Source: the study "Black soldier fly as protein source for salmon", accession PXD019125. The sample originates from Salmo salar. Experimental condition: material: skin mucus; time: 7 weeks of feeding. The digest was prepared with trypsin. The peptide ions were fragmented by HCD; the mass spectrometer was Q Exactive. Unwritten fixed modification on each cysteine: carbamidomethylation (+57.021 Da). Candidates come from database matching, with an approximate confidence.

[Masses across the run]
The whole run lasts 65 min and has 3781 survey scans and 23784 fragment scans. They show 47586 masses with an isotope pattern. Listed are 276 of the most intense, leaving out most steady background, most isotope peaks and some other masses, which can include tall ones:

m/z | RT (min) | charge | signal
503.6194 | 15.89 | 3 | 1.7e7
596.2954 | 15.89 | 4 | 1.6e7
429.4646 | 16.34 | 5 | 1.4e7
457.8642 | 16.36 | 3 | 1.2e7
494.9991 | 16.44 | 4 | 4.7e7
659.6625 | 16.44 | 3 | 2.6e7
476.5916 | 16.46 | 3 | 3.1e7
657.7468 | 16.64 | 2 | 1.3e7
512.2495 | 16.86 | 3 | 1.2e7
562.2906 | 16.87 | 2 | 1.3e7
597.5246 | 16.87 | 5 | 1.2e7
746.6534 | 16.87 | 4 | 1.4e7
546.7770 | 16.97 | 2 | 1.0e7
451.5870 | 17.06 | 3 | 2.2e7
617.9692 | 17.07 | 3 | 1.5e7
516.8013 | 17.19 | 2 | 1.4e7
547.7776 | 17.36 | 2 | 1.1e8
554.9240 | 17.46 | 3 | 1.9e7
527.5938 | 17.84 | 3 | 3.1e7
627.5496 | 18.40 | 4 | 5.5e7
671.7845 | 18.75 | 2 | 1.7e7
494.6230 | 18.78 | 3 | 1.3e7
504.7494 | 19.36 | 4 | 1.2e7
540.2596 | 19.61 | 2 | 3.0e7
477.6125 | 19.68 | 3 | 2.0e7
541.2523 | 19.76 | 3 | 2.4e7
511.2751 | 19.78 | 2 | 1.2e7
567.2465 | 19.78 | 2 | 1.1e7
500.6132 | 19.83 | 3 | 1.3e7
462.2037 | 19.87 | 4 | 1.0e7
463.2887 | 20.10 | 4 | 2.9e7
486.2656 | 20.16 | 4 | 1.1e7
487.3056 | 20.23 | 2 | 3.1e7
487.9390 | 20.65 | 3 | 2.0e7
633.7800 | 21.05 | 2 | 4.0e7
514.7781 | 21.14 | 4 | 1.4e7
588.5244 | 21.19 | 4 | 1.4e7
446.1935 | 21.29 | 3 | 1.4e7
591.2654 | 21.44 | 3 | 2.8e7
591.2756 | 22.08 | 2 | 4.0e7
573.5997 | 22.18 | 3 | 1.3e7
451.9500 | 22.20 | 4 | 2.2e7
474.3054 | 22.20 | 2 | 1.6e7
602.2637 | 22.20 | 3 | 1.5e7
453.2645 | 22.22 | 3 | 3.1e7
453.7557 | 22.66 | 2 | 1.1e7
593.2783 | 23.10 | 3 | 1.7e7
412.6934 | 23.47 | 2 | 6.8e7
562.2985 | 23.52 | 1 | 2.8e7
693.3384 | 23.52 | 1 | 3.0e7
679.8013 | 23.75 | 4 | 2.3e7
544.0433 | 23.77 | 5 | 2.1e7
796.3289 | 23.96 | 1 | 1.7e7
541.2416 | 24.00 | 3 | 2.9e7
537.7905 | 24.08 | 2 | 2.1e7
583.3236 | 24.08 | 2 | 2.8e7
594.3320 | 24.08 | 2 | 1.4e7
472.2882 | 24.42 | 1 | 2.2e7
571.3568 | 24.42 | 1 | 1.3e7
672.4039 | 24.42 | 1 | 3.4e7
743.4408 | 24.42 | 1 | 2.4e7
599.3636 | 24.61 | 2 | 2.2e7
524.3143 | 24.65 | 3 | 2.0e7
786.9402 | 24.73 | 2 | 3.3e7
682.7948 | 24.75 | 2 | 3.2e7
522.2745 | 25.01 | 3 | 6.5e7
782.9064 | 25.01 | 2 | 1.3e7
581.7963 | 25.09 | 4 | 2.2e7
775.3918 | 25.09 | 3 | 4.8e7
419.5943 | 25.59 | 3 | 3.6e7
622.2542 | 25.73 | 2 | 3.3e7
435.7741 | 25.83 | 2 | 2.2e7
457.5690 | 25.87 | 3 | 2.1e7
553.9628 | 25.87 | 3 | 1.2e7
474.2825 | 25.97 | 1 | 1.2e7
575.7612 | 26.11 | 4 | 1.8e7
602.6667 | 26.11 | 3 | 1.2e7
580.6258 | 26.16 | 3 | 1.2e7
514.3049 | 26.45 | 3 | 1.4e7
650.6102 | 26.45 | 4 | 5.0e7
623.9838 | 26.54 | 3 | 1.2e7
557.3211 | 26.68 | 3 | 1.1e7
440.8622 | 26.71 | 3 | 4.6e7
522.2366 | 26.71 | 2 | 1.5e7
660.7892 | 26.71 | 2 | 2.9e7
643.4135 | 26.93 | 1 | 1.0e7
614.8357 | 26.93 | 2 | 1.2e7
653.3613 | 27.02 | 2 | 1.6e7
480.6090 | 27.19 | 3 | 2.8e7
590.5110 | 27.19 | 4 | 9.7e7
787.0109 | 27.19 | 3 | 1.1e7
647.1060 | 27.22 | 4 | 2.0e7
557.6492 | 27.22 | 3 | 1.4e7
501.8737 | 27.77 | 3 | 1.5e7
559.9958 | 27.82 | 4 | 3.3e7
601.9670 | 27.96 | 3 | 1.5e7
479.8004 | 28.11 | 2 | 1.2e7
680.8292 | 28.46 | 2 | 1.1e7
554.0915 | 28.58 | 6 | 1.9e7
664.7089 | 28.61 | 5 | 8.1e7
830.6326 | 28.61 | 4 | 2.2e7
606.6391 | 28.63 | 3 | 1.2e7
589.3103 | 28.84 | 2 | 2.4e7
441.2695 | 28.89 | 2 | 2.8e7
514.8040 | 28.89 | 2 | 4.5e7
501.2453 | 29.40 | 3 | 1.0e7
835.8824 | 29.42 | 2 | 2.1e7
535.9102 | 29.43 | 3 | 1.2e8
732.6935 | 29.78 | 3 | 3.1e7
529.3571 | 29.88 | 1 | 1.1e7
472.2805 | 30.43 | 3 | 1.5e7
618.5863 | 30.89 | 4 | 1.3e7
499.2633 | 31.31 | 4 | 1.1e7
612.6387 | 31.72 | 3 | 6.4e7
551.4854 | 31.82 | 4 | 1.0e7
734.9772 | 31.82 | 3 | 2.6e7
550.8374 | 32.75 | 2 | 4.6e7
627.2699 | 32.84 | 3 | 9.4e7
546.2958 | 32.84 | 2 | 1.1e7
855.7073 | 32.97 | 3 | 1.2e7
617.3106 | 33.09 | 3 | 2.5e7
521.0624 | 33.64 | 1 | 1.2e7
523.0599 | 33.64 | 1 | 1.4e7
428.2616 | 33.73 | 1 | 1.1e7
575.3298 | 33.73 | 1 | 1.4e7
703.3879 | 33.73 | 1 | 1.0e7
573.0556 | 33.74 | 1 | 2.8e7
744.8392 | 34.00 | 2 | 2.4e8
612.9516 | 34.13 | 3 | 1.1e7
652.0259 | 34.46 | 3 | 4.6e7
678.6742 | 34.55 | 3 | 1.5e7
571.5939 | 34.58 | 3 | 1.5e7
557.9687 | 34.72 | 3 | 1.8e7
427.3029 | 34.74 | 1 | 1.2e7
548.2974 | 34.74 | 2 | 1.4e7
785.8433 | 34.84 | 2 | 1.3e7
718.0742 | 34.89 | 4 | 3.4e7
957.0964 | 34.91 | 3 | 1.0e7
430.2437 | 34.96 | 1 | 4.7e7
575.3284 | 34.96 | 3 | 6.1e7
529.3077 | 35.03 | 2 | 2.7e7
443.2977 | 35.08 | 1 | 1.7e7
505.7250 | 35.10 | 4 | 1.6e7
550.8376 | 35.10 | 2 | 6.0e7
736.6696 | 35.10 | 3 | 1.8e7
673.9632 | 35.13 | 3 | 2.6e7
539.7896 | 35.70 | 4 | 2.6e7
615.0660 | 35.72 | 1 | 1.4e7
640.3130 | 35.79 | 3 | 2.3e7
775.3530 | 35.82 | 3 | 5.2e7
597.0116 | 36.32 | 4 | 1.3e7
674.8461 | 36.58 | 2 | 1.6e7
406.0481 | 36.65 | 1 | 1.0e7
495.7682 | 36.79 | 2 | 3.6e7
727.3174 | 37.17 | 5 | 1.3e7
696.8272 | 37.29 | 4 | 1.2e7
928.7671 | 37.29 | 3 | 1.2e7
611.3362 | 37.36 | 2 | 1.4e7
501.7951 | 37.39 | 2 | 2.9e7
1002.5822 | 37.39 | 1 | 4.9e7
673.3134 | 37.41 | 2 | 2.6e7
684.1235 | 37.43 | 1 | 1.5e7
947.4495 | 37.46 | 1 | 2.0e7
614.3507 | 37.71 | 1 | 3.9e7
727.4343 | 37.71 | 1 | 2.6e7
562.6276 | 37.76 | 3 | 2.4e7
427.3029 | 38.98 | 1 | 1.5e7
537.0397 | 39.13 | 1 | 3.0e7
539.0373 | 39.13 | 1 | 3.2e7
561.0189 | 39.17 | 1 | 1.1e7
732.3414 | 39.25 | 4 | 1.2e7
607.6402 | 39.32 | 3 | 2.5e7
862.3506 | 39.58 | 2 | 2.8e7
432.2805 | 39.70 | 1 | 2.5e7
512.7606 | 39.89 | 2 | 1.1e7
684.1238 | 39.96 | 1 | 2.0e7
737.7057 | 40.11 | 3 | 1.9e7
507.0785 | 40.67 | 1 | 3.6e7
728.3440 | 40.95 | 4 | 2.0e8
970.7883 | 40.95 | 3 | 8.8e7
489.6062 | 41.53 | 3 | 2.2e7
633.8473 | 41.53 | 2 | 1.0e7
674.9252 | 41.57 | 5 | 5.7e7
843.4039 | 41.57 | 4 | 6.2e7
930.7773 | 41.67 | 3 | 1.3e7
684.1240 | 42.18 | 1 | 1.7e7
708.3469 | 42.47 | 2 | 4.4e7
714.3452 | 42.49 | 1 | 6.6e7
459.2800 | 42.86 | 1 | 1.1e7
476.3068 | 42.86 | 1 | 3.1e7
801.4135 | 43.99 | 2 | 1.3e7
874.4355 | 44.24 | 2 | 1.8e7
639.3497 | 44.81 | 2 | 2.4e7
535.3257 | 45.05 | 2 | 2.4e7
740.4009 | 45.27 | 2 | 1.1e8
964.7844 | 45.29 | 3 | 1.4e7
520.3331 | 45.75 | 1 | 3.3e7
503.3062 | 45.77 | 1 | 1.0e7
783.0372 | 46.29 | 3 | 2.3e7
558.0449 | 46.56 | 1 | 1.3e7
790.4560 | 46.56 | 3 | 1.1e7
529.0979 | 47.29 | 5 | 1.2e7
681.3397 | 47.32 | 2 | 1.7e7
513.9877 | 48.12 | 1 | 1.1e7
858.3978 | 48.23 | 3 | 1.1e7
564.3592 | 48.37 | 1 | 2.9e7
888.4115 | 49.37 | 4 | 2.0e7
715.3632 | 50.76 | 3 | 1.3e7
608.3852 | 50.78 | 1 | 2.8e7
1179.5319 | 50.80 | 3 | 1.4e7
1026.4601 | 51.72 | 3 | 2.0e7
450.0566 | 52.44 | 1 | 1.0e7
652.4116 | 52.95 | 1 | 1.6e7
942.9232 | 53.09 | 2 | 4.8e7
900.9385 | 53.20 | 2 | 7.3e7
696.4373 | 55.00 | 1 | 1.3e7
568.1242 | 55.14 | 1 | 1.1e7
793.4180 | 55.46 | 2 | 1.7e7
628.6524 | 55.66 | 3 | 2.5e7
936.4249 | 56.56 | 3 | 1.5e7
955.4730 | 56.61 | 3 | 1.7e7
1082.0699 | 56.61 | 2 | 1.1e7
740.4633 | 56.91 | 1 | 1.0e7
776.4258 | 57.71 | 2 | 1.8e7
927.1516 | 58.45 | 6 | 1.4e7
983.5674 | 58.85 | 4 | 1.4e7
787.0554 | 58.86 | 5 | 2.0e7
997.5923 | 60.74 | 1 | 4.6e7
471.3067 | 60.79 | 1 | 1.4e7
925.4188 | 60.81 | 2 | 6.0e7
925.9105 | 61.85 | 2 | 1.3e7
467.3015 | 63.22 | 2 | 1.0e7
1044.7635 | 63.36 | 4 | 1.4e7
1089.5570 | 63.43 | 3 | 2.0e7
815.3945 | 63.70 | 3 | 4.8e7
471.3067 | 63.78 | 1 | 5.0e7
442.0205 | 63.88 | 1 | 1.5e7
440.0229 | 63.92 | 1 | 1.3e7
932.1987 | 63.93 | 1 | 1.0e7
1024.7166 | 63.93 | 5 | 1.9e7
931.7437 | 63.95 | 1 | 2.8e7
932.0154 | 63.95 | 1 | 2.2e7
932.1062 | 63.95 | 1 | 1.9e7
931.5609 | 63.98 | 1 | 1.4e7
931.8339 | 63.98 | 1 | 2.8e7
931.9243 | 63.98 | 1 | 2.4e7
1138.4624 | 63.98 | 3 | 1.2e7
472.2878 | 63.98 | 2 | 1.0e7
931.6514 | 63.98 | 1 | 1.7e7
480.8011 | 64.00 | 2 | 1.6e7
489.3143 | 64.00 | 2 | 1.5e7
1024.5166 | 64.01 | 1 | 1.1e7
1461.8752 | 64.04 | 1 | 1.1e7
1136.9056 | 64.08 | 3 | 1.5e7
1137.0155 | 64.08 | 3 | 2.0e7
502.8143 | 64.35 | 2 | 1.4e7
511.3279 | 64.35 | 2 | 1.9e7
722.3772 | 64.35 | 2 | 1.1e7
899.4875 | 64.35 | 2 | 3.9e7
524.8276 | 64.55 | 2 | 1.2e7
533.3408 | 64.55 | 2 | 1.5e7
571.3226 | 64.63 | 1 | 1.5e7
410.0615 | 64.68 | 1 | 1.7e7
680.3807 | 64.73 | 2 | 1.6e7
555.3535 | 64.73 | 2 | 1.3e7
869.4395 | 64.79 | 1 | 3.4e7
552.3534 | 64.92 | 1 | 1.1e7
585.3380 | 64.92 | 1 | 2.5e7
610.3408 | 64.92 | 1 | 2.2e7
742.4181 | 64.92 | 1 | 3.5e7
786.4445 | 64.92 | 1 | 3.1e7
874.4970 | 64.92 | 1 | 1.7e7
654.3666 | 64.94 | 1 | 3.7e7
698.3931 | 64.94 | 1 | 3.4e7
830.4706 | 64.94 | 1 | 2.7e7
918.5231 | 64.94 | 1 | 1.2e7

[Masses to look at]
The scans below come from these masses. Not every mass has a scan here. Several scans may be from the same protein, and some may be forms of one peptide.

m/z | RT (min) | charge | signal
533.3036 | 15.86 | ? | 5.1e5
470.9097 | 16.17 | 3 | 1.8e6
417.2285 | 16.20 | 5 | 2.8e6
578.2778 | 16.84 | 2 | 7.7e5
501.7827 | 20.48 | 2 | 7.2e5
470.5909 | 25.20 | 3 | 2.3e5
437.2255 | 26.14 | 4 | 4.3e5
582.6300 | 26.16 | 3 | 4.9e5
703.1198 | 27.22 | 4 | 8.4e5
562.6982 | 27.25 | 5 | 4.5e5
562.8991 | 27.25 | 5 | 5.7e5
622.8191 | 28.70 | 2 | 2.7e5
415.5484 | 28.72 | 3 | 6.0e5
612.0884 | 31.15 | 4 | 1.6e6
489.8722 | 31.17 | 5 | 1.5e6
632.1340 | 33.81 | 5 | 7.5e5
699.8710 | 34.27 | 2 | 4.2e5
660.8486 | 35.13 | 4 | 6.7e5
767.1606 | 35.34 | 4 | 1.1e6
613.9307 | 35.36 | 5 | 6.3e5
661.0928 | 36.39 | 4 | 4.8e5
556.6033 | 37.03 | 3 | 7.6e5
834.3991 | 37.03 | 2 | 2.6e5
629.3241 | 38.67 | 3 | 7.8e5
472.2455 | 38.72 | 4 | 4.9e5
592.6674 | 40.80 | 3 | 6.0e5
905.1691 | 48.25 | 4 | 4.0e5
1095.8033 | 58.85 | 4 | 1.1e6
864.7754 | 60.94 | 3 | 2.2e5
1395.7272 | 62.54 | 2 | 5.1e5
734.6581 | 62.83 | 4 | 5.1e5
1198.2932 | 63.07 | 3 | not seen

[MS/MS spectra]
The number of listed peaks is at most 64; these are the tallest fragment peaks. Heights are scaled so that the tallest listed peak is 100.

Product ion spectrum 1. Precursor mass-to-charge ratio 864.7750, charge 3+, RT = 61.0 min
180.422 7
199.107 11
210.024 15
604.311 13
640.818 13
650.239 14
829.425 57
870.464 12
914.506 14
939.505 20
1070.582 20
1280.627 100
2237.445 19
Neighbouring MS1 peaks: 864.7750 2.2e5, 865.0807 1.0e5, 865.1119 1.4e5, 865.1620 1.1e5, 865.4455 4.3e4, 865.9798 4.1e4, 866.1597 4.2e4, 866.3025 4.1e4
Peptide: MDRALLELQLEPEDLFQTFQR [0.60]
From: Elongation factor 2 (EF2, B5X1W2), if the peptide is right
Marked peaks:
640.818 → y10++
829.425 → b7+
939.505 → y7+
1280.627 → y10+

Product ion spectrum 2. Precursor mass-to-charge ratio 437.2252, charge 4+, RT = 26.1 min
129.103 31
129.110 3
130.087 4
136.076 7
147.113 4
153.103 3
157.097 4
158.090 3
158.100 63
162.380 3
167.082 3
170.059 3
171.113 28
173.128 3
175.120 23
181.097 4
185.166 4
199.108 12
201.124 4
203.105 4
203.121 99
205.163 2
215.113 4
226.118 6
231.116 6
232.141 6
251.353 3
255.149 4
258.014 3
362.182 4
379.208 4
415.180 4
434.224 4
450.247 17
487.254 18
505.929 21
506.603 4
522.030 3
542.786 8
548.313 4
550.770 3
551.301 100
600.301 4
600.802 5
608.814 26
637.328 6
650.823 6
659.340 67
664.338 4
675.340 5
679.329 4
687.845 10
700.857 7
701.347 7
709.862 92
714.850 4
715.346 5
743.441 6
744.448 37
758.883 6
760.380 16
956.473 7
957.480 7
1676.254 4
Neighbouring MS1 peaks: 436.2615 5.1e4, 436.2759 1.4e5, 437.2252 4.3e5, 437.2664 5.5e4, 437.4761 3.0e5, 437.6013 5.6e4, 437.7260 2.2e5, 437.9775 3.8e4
Peptide: MVPTTDKGRFYAFGR [0.99]
From: Elongation factor 2 (EF2, B5X1W2)
Marked peaks:
136.076 → Imm-Y
158.090 → y1-NH3+
171.113 → PT-CO internal
175.120 → y1+
181.097 → PT-H2O internal
199.108 → PT internal
203.105 → TT internal
203.121 → a2+
215.113 → y2-NH3+
231.116 → b2+
232.141 → y2+
362.182 → y3-NH3+
379.208 → y3+
415.180 → PTTD internal
450.247 → y4+
487.254 → y8++
505.929 → y13+++
542.786 → y9-NH3++
551.301 → y9++
600.301 → y10-NH3++
600.802 → y10-NH3++ 13C
608.814 → y10++
650.823 → y11-NH3++
659.340 → y11++
675.340 → b12-H2O++
700.857 → y12-H2O++
701.347 → y12-NH3++
709.862 → y12++
760.380 → y6+
956.473 → y8-NH3+
957.480 → y8-NH3+ 13C

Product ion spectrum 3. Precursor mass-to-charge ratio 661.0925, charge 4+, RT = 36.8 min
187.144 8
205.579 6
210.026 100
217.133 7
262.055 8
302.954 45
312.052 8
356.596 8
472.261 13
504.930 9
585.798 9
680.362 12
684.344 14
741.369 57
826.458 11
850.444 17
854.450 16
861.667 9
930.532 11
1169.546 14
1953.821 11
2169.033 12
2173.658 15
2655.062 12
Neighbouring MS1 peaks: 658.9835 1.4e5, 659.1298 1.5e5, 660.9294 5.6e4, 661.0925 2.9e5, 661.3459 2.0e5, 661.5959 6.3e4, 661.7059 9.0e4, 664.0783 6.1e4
Peptide: ARPFPDGLAEDIEKGDVSARQELK [0.90]
From: Elongation factor 2 (EF2, B5X1W2)
Marked peaks:
472.261 → b4+
680.362 → y12++
684.344 → b6+
741.369 → b7+
826.458 → a8+
854.450 → b8+
930.532 → y8+
1169.546 → b11+

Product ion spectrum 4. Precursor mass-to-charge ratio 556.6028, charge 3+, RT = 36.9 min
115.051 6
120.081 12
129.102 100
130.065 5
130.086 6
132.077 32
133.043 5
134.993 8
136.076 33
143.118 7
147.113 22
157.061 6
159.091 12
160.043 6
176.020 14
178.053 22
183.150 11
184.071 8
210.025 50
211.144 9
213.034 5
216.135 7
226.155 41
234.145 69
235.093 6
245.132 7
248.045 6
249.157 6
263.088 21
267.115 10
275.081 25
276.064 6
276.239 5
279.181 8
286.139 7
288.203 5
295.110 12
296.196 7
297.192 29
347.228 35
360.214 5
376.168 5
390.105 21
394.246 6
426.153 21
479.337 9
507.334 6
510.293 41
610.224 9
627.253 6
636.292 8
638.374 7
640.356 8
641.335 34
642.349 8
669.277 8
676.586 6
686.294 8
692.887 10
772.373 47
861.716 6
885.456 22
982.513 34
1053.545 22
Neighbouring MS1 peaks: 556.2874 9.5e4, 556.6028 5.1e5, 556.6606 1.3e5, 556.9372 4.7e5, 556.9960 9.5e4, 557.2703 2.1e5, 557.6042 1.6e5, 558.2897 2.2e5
Peptide: NCDPKAPLMMYISK [0.99]
From: Elongation factor 2 (EF2, B5X1W2)
Marked peaks:
129.102 → y1-H2O+
130.086 → y1-NH3+
133.043 → Imm-C(cam)
136.076 → Imm-Y
147.113 → y1+
183.150 → PL-CO internal
211.144 → PL internal
216.135 → y2-H2O+
226.155 → PK internal
234.145 → y2+
235.093 → MM-CO internal
245.132 → LM internal
263.088 → MM internal
267.115 → MY-CO internal
275.081 → b2+
276.064 → CD internal
295.110 → MY internal
297.192 → PKA internal
347.228 → y3+
390.105 → b3+
394.246 → PKAP internal
426.153 → MMY internal
510.293 → y4+
636.292 → PLMMY internal
641.335 → y5+
686.294 → b6+
772.373 → y6+
885.456 → y7+
982.513 → y8+
1053.545 → y9+

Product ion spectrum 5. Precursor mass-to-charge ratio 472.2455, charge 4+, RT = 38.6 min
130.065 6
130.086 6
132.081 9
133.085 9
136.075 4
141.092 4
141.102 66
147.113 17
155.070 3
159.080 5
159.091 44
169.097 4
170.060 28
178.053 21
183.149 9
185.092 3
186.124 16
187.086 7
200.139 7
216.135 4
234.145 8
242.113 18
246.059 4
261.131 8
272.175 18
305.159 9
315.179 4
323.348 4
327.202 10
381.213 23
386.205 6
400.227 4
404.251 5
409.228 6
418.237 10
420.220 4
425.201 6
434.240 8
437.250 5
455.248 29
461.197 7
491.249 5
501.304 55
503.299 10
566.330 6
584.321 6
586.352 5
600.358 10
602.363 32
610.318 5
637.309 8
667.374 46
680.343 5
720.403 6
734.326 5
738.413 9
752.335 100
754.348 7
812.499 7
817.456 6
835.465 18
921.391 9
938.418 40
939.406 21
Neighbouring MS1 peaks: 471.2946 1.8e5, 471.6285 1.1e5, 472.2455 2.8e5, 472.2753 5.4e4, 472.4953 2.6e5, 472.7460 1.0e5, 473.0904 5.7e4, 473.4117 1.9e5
Peptide: LWGERFFDPATGKFSK [0.90]
From: Elongation factor 2 (EF2, B5X1W2)
Marked peaks:
130.086 → y1-NH3+
147.113 → y1+
159.091 → Imm-W
216.135 → y2-H2O+
234.145 → y2+
272.175 → a2+
381.213 → y3+
409.228 → y8-H2O++
418.237 → y8++
420.220 → GKFS internal
434.240 → TGKF internal
566.330 → y5+
667.374 → y6+
720.403 → y7-H2O+
738.413 → y7+
817.456 → y8-H2O+
835.465 → y8+

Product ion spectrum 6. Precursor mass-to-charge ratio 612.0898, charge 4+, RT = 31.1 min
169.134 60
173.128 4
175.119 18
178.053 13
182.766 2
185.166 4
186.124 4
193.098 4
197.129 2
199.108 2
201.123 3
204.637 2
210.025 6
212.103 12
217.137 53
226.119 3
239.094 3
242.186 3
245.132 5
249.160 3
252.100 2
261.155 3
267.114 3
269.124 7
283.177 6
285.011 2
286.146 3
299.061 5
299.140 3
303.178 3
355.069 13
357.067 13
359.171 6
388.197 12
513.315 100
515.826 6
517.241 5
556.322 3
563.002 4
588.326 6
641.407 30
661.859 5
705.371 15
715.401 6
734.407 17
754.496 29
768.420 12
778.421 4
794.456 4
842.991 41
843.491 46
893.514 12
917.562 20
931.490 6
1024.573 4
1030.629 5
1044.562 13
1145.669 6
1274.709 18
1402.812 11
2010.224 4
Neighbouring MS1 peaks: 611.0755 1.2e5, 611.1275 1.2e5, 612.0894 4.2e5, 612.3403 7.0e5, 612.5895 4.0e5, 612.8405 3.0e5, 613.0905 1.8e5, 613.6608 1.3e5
Peptide: IMGPNFTPGKKEDLYIKPIQR [0.50]; else IMGPNFTPGKKEDLYLKPIQR [0.50]
From: Elongation factor 2 (EF2, B5X1W2)
Marked peaks (top candidate):
175.119 → y1+
186.124 → GK internal
199.108 → TP internal
212.103 → PN internal
217.137 → a2+
242.186 → IK internal
245.132 → b2+
269.124 → GPN internal
283.177 → PGK internal
303.178 → y2+
359.171 → PNF internal
513.315 → y4+
515.826 → y8++
641.407 → y5+
715.401 → y18+++
734.407 → y19+++
754.496 → y6+
842.991 → y14++
843.491 → y14++ 13C
893.514 → y15++
917.562 → y7+
1145.669 → y9+
1274.709 → y10+
1402.812 → y11+

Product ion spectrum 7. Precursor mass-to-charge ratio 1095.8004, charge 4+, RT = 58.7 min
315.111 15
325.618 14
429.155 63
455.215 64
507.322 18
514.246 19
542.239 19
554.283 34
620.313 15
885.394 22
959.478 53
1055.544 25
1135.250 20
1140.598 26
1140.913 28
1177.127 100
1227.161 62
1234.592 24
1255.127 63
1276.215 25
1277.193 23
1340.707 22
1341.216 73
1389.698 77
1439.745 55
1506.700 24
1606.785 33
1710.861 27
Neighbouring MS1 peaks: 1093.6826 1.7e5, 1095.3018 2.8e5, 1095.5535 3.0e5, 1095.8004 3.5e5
Peptide: YIEPIEDVPCGN(+0.98)IVGLVGVDQYLVKTGTITTFEQAHNMR via the M+2 peak [0.40]; else YIEPIEDVPCGNIVGLVGVDQYLVKTGTITTFEQAHNMR via the M+3 peak [0.15]
From: Elongation factor 2 (EF2, B5X1W2), if the peptide is right
Marked peaks (top candidate):
315.111 → PCG internal
455.215 → PIED internal
554.283 → PIEDV internal
885.394 → y7+
959.478 → b8+
1055.544 → y18++
1255.127 → y22++
1389.698 → y25++
1606.785 → y14+

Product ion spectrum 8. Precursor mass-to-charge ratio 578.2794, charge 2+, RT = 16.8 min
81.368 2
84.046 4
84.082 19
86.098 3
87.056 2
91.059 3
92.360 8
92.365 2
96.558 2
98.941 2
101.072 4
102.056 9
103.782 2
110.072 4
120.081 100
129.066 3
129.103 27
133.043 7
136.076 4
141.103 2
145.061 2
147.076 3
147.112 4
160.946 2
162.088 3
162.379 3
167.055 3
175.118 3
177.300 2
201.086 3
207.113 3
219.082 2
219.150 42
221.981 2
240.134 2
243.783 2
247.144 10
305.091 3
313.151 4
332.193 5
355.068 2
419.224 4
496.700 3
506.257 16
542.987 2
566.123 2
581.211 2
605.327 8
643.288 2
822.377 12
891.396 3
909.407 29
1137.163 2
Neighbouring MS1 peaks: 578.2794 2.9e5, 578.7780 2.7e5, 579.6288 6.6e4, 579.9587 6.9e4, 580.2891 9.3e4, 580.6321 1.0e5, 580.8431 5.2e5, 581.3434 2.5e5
Peptide: VFSGCVSSGQK [0.99]
From: Elongation factor 2 (EF2, B5X1W2)
Marked peaks:
84.046 → Imm-Q-NH3
84.082 → Imm-K-NH3
101.072 → Imm-Q
120.081 → Imm-F
129.103 → y1-H2O+
133.043 → Imm-C(cam)
145.061 → SG internal
147.112 → y1+
219.150 → a2+
247.144 → b2+
305.091 → SGC internal
332.193 → y3+
419.224 → y4+
506.257 → y5+
605.327 → y6+
822.377 → y8+
891.396 → y9-H2O+
909.407 → y9+

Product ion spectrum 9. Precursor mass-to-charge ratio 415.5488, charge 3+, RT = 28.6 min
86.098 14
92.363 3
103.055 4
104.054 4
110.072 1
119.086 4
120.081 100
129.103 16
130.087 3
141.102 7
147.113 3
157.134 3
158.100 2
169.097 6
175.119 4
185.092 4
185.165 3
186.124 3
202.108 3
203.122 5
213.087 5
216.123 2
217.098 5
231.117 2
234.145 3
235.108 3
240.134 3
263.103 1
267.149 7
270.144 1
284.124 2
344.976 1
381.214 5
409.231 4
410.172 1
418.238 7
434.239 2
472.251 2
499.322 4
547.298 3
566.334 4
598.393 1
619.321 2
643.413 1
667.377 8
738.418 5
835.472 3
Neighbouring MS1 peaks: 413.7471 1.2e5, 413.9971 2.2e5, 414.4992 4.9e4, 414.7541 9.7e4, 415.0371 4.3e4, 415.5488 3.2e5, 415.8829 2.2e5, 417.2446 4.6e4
Relative to scan 5, this peptide measures about 641.33 Da lighter. Shared peaks include that scan's y1+, y2+, y3+, y5+, y6+, y7+, y8+ and y8++.
Peptide: FFDPATGKFSK [0.98]
From: Elongation factor 2 (EF2, B5X1W2)
Marked peaks:
120.081 → Imm-F
129.103 → y1-H2O+
130.087 → y1-NH3+
141.102 → PA-CO internal
147.113 → y1+
169.097 → PA internal
185.092 → DP-CO internal
186.124 → GK internal
213.087 → DP internal
217.098 → FS-H2O internal
234.145 → y2+
235.108 → FS internal
263.103 → FD internal
267.149 → a2+
270.144 → PAT internal
284.124 → DPA internal
381.214 → y3+
409.231 → y8-H2O++
410.172 → b3+
418.238 → y8++
434.239 → TGKF internal
566.334 → y5+
667.377 → y6+
738.418 → y7+
835.472 → y8+

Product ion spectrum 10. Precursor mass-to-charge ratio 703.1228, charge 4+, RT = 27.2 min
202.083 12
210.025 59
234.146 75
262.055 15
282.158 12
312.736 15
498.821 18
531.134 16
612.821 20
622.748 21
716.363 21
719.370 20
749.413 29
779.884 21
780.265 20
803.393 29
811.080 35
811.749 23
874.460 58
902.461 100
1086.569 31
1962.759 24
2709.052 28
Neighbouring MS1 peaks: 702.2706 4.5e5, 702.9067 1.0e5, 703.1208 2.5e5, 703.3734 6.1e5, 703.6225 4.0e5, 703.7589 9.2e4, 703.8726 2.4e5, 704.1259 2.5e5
Peptide: SNIRNMSVIAHVDHGKSTLTDSLVSK [0.90]
From: Elongation factor 2 (EF2, B5X1W2)
Marked peaks:
202.083 → b2+
234.146 → y2+
716.363 → b6+
719.370 → b13++
749.413 → y7+
803.393 → b7+
874.460 → a8+
902.461 → b8+
1086.569 → b10+

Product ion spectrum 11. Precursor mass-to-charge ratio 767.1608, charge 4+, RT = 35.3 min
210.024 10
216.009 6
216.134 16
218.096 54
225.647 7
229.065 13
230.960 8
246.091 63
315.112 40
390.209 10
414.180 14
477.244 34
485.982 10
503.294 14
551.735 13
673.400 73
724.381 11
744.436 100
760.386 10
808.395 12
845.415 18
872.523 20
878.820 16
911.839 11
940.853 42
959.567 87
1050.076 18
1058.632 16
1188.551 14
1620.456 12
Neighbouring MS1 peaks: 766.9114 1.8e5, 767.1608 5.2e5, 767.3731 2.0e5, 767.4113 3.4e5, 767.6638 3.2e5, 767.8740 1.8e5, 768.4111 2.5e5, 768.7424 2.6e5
Peptide: NMSVIAHVDHGKSTLTDSLVSKAGIIAGSR via the M+1 peak [0.90]
From: Elongation factor 2 (EF2, B5X1W2)
Marked peaks:
216.134 → KS internal
218.096 → a2+
229.065 → b2-NH3+
246.091 → b2+
315.112 → b3-H2O+
390.209 → y4+
414.180 → b4-H2O+
503.294 → y5+
673.400 → y7+
744.436 → y8+
959.567 → y10+
1058.632 → y11+

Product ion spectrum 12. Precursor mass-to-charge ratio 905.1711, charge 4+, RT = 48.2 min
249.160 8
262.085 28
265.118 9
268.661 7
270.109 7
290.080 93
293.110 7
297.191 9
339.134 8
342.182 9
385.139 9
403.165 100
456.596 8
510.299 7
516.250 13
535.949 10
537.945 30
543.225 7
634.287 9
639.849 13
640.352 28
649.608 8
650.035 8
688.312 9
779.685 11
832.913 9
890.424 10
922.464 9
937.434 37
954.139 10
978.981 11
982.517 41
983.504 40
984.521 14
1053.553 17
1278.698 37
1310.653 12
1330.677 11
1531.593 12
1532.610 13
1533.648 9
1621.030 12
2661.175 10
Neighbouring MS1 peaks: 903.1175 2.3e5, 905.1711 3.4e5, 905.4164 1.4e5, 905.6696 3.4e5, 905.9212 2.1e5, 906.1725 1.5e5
Peptide: CELLYEGPGDDEAAMGIKNCDPKAPLMMYISK via the M+1 peak [0.90]
From: Elongation factor 2 (EF2, B5X1W2)
Marked peaks:
262.085 → a2+
270.109 → PGD internal
290.080 → b2+
297.191 → PKA internal
385.139 → PGDD internal
403.165 → b3+
510.299 → y4+
516.250 → b4+
639.849 → y11++
640.352 → y11++ 13C
982.517 → y8+
983.504 → y17++
1053.553 → y9+
1278.698 → y11+

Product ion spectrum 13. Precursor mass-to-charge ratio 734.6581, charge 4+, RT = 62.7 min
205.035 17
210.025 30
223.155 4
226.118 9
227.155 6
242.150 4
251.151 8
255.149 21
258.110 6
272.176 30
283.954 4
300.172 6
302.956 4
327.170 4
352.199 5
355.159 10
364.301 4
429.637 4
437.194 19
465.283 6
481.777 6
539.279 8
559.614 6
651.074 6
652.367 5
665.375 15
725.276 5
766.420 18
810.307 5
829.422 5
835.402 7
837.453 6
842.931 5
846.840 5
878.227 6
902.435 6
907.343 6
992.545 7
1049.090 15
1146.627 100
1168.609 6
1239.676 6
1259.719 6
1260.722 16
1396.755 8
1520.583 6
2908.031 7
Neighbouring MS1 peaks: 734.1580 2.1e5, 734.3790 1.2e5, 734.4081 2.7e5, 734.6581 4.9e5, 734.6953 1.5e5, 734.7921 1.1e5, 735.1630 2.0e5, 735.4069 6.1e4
Peptide: WLPAGEALLQMITIHLPSPVTAQKYR via the M+2 peak [0.55]; else WLPAGEALLQ(+0.98)MITIHLPSPVTAQKYR via the M+1 peak [0.30]
From: Elongation factor 2 (EF2, B5X1W2)
Marked peaks (top candidate):
226.118 → PAG internal
258.110 → AGE internal
272.176 → a2+
300.172 → b2+
352.199 → TIH internal
355.159 → PAGE internal
465.283 → ITIH internal
481.777 → y8++
665.375 → y5+
766.420 → y6+
1146.627 → y10+
1259.719 → y11+
1260.722 → y11+ 13C
1396.755 → y12+

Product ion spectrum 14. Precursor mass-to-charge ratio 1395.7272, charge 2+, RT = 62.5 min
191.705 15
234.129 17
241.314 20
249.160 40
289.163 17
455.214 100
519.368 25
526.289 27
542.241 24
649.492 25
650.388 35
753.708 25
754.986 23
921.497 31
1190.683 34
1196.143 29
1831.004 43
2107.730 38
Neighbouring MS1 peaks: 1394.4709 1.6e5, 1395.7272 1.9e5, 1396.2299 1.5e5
Peptide: YIEPIEDVPCGNIVGLVGVDQYLVK via the M+1 peak [0.60]
From: Elongation factor 2 (EF2, B5X1W2), if the peptide is right
Marked peaks:
249.160 → a2+
455.214 → PIED internal
542.241 → PCGNI internal
650.388 → y5+
921.497 → y8+
1190.683 → y11+
1831.004 → y17+

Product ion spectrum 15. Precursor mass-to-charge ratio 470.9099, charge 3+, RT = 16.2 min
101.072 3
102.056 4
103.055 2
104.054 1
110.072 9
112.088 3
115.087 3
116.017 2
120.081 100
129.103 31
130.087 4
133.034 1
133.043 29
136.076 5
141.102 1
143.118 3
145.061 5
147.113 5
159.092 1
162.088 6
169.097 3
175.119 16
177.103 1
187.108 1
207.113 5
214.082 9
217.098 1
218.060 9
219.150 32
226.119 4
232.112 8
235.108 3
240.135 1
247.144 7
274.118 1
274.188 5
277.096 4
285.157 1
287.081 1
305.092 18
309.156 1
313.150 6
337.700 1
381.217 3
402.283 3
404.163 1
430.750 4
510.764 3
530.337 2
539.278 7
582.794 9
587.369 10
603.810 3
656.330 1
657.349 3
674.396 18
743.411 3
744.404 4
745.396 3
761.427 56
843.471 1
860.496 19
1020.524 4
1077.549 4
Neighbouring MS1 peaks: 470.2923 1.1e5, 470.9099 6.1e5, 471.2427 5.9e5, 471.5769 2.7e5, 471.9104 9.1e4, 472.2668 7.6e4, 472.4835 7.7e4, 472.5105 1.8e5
Relative to scan 8, the neutral mass is about 255.16 Da heavier. The peaks in common include that scan's b2+. Shifted by that mass: scan 8's y1+ to 402.283 (y3+ here), y4+ to 674.396 (y6+ here), y5+ to 761.427 (y7+ here), y6+ to 860.496 (y8+ here), y8+ to 1077.549 (y10+ here).
Peptide: VFSGCVSSGQKVR [0.99]
From: Elongation factor 2 (EF2, B5X1W2)
Marked peaks:
101.072 → Imm-Q
112.088 → Imm-R-NH3
120.081 → Imm-F
133.043 → Imm-C(cam)
145.061 → SG internal
169.097 → VS-H2O internal
175.119 → y1+
187.108 → VS internal
207.113 → FS-CO internal
217.098 → FS-H2O internal
218.060 → GC internal
219.150 → a2+
235.108 → FS internal
247.144 → b2+
274.188 → y2+
287.081 → SGC-H2O internal
305.092 → SGC internal
337.700 → y6++
381.217 → y7++
402.283 → y3+
404.163 → SGCV internal
430.750 → y8++
510.764 → y9++
530.337 → y4+
539.278 → y10++
582.794 → y11++
656.330 → y12++
674.396 → y6+
743.411 → y7-H2O+
744.404 → y7-NH3+
761.427 → y7+
843.471 → y8-NH3+
860.496 → y8+
1020.524 → y9+
1077.549 → y10+

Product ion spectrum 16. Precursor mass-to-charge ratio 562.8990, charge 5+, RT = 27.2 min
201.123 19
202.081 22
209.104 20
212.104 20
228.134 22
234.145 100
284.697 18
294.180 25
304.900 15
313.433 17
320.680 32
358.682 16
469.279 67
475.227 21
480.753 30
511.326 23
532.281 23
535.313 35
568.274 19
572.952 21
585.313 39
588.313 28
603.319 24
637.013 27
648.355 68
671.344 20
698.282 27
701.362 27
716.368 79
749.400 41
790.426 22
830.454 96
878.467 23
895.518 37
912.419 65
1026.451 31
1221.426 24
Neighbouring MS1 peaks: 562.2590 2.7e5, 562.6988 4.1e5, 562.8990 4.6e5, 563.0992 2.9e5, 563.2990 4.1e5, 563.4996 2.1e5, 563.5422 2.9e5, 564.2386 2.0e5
Peptide: SNIRNMSVIAHVDHGKSTLTDSLVSK via the M+1 peak [0.60]
From: Elongation factor 2 (EF2, B5X1W2), if the peptide is right
Marked peaks:
202.081 → b2+
234.145 → y2+
358.682 → b6++
568.274 → b5-NH3+
585.313 → b5+
603.319 → b11-H2O++
648.355 → y6+
749.400 → y7+

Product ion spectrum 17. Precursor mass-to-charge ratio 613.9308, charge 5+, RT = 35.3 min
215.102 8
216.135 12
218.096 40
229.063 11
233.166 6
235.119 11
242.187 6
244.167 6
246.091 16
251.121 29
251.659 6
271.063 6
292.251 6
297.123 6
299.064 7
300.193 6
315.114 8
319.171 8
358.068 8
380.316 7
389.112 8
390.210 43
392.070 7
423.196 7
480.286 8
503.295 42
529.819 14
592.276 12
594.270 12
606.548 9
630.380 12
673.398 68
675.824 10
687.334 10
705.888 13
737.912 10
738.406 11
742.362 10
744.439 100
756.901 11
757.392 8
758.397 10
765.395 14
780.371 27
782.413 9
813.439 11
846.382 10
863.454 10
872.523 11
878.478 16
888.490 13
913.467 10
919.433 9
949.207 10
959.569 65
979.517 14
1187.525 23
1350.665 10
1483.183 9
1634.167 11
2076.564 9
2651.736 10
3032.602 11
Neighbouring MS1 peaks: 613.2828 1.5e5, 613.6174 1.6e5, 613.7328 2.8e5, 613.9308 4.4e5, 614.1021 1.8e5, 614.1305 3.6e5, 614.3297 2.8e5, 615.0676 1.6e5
Peptide: NMSVIAHVDHGKSTLTDSLVSKAGIIAGSR via the M+1 peak [0.90]
From: Elongation factor 2 (EF2, B5X1W2)
Marked peaks:
215.102 → VD internal
216.135 → KS internal
218.096 → a2+
229.063 → b2-NH3+
246.091 → b2+
300.193 → SVI internal
315.114 → b3-H2O+
319.171 → y3+
390.210 → y4+
423.196 → AHVD internal
480.286 → y10++
503.295 → y5+
529.819 → y11++
673.398 → y7+
737.912 → y15++
738.406 → y22+++
744.439 → y8+
872.523 → y9+
878.478 → y26+++
888.490 → y18++
959.569 → y10+

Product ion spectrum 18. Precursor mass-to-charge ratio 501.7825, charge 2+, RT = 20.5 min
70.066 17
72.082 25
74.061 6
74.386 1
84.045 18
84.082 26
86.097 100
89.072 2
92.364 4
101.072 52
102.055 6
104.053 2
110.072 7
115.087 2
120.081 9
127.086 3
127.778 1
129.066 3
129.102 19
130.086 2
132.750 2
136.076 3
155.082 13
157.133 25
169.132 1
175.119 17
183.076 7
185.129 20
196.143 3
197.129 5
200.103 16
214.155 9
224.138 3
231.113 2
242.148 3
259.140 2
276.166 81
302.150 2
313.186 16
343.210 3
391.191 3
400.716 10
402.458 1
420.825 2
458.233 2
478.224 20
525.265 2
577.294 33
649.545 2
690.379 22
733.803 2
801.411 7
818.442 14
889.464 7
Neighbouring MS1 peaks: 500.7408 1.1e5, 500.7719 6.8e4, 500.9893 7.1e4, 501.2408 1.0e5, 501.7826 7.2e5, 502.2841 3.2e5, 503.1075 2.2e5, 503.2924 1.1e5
Peptide: IAQIVSDTR [0.99]
From: a variant or close relative of Elongation factor 2 (EF2, B5X1W2)
Marked peaks:
72.082 → Imm-V
74.061 → Imm-T
84.045 → Imm-Q-NH3
86.097 → Imm-L/I
101.072 → Imm-Q
157.133 → a2+
175.119 → y1+
185.129 → b2+
200.103 → AQ internal
214.155 → QI-CO internal
242.148 → QI internal
259.140 → y2-NH3+
276.166 → y2+
313.186 → b3+
391.191 → y3+
400.716 → y7-H2O++
478.224 → y4+
577.294 → y5+
690.379 → y6+
801.411 → y7-NH3+
818.442 → y7+
889.464 → y8+

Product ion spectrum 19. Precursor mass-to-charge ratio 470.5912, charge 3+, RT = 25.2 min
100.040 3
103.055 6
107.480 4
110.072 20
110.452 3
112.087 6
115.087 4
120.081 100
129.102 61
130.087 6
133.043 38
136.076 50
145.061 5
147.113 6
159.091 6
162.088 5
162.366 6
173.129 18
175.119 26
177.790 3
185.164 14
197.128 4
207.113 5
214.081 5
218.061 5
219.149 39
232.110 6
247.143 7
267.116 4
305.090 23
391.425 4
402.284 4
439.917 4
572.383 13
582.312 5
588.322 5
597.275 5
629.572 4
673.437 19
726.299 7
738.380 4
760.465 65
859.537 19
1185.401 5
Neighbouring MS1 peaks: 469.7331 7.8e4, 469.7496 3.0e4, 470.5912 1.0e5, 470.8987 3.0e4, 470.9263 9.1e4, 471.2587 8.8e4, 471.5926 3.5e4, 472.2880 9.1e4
Peptide: VFSGCVSTGLKVR [0.99]
From: a variant or close relative of Elongation factor 2 (EF2, B5X1W2)
Marked peaks:
112.087 → Imm-R-NH3
120.081 → Imm-F
133.043 → Imm-C(cam)
145.061 → SG internal
175.119 → y1+
218.061 → GC internal
219.149 → a2+
247.143 → b2+
305.090 → SGC internal
402.284 → y3+
572.383 → y5+
582.312 → y11++
673.437 → y6+
760.465 → y7+
859.537 → y8+

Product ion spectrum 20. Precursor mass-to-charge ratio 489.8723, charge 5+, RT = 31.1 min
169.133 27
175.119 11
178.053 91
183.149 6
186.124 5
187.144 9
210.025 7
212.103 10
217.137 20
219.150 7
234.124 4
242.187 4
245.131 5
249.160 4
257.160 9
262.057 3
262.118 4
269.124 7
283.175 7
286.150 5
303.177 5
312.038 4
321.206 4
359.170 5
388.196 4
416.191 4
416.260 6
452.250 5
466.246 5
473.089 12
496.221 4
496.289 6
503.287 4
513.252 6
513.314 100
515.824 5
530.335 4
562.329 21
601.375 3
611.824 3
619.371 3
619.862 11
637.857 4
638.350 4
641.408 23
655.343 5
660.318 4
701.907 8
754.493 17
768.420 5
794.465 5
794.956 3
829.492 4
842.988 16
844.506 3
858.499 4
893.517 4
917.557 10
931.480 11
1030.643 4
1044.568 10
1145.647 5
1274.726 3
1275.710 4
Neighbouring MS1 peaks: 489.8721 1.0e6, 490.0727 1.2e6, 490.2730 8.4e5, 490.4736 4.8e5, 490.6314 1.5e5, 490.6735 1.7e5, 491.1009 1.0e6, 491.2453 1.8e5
Peptide: IMGPNFTPGKKEDLYIKPIQR [0.50]; else IMGPNFTPGKKEDLYLKPIQR [0.50]
From: Elongation factor 2 (EF2, B5X1W2)
Marked peaks (top candidate):
175.119 → y1+
186.124 → GK internal
212.103 → PN internal
217.137 → a2+
234.124 → NF-CO internal
242.187 → IK internal
245.131 → b2+
257.160 → y4++
262.118 → NF internal
269.124 → GPN internal
283.175 → PGK internal
286.150 → y2-NH3+
303.177 → y2+
321.206 → y5++
359.170 → PNF internal
416.191 → GPNF internal
416.260 → y3+
496.221 → b5-NH3+
496.289 → y4-NH3+
513.252 → b5+
513.314 → y4+
515.824 → y8++
562.329 → y14+++
637.857 → y10++
641.408 → y5+
655.343 → PGKKED internal
660.318 → b6+
701.907 → y11++
754.493 → y6+
794.465 → y13++
842.988 → y14++
893.517 → y15++
917.557 → y7+
1030.643 → y8+

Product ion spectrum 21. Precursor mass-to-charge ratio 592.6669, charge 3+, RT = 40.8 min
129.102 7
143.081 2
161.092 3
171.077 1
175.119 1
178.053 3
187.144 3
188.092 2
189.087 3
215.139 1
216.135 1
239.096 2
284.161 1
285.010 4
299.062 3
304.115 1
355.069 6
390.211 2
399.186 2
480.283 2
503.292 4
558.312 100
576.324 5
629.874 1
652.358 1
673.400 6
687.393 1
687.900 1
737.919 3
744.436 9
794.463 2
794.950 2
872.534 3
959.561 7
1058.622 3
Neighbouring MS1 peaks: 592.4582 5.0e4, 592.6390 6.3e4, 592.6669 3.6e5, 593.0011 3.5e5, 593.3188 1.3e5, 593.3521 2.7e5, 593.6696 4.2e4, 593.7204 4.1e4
Peptide: STLTDSLVSKAGIIAGSR [0.99]
From: Elongation factor 2 (EF2, B5X1W2)
Marked peaks:
161.092 → a2+
171.077 → b2-H2O+
175.119 → y1+
189.087 → b2+
284.161 → b3-H2O+
304.115 → TDS internal
390.211 → y4+
480.283 → y10++
503.292 → y5+
629.874 → y13++
673.400 → y7+
687.393 → y14++
687.900 → y14++ 13C
737.919 → y15++
744.436 → y8+
794.463 → y16++
872.534 → y9+
959.561 → y10+
1058.622 → y11+

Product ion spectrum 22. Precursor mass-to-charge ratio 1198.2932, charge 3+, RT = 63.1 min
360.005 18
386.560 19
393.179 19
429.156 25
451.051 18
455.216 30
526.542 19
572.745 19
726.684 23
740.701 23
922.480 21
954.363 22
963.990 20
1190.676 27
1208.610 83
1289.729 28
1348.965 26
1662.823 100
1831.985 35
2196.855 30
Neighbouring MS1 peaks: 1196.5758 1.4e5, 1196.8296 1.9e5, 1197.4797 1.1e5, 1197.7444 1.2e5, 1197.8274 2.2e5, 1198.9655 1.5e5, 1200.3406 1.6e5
Peptide: TILMMGRYIEPIEDVPCGNIVGLVGVDQYLVK via the M+1 peak [0.50]; else TILMMGRYIEPIEDVPCGN(+0.98)IVGLVGVDQYLVK [0.10]
From: Elongation factor 2 (EF2, B5X1W2), if the peptide is right
Marked peaks (top candidate):
429.156 → PCGN internal
455.216 → PIED internal
1190.676 → y11+
1208.610 → b10+
1289.729 → y12+
1662.823 → b14+

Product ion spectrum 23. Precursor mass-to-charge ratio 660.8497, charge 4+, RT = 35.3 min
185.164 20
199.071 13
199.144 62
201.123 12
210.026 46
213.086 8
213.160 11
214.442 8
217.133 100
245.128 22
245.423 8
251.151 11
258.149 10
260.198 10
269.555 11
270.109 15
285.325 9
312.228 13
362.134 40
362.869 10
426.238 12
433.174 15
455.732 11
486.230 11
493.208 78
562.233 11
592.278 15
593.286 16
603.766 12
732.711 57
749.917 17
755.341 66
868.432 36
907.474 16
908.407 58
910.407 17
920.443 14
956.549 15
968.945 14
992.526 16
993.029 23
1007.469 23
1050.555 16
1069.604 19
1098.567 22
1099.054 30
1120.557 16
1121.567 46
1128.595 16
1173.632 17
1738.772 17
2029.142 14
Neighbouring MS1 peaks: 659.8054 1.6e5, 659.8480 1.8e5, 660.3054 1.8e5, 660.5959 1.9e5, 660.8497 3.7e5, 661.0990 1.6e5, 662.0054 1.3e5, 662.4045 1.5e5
Peptide: AKPFPDGLAEDIEKGDVSPRQELK via the M+1 peak [0.90]
From: a variant or close relative of Elongation factor 2 (EF2, B5X1W2)
Marked peaks:
260.198 → y2+
732.711 → y20+++
749.917 → y13++
907.474 → y16++
956.549 → y8+
992.526 → y18++
993.029 → y18++ 13C
1098.567 → y20++
1128.595 → y10+

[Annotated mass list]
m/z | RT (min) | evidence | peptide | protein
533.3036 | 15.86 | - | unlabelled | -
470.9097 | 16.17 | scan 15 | VFSGCVSSGQKVR | EF2
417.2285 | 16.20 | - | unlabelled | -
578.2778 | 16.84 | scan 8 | VFSGCVSSGQK | EF2
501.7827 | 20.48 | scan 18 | IAQIVSDTR | a variant or close relative of EF2
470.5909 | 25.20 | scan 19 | VFSGCVSTGLKVR | a variant or close relative of EF2
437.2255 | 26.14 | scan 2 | MVPTTDKGRFYAFGR | EF2
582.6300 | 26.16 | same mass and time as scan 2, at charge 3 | MVPTTDKGRFYAFGR | EF2
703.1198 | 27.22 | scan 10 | SNIRNMSVIAHVDHGKSTLTDSLVSK | EF2
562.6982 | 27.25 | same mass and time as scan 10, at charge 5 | SNIRNMSVIAHVDHGKSTLTDSLVSK | EF2
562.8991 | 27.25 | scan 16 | SNIRNMSVIAHVDHGKSTLTDSLVSK via the M+1 peak (uncertain) | EF2, if the peptide is right
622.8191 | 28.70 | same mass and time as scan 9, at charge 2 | FFDPATGKFSK | EF2
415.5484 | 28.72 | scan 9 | FFDPATGKFSK | EF2
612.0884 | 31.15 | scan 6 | IMGPNFTPGKKEDLYIKPIQR (I or L uncertain) | EF2
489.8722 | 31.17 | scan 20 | IMGPNFTPGKKEDLYIKPIQR (I or L uncertain) | EF2
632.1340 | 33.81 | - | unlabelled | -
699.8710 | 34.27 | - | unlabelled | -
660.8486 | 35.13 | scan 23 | AKPFPDGLAEDIEKGDVSPRQELK via the M+1 peak | a variant or close relative of EF2
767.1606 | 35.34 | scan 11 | NMSVIAHVDHGKSTLTDSLVSKAGIIAGSR via the M+1 peak | EF2
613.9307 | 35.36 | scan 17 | NMSVIAHVDHGKSTLTDSLVSKAGIIAGSR via the M+1 peak | EF2
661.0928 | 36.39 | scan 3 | ARPFPDGLAEDIEKGDVSARQELK | EF2
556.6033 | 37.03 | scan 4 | NCDPKAPLMMYISK | EF2
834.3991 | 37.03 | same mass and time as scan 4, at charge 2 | NCDPKAPLMMYISK | EF2
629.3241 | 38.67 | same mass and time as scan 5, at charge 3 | LWGERFFDPATGKFSK | EF2
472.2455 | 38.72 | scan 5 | LWGERFFDPATGKFSK | EF2
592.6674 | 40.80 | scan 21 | STLTDSLVSKAGIIAGSR | EF2
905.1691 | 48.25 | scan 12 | CELLYEGPGDDEAAMGIKNCDPKAPLMMYISK via the M+1 peak | EF2
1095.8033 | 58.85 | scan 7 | YIEPIEDVPCGN(+0.98)IVGLVGVDQYLVKTGTITTFEQAHNMR via the M+2 peak (only a guess) | EF2, if the peptide is right
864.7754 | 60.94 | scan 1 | MDRALLELQLEPEDLFQTFQR (uncertain) | EF2, if the peptide is right
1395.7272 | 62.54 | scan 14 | YIEPIEDVPCGNIVGLVGVDQYLVK via the M+1 peak (uncertain) | EF2, if the peptide is right
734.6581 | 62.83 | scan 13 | WLPAGEALLQMITIHLPSPVTAQKYR via the M+2 peak (uncertain) | EF2
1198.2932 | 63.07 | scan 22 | TILMMGRYIEPIEDVPCGNIVGLVGVDQYLVK via the M+1 peak (uncertain) | EF2, if the peptide is right

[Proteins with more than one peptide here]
- Scans 2, 3, 4, 5, 6, 8, 9, 10, 11, 12, 13, 15, 17, 18, 19, 20, 21 and 23: 16 peptides of Elongation factor 2 (EF2, B5X1W2) or of its close relatives. Scans 1, 7, 14, 16 and 22 may belong here too.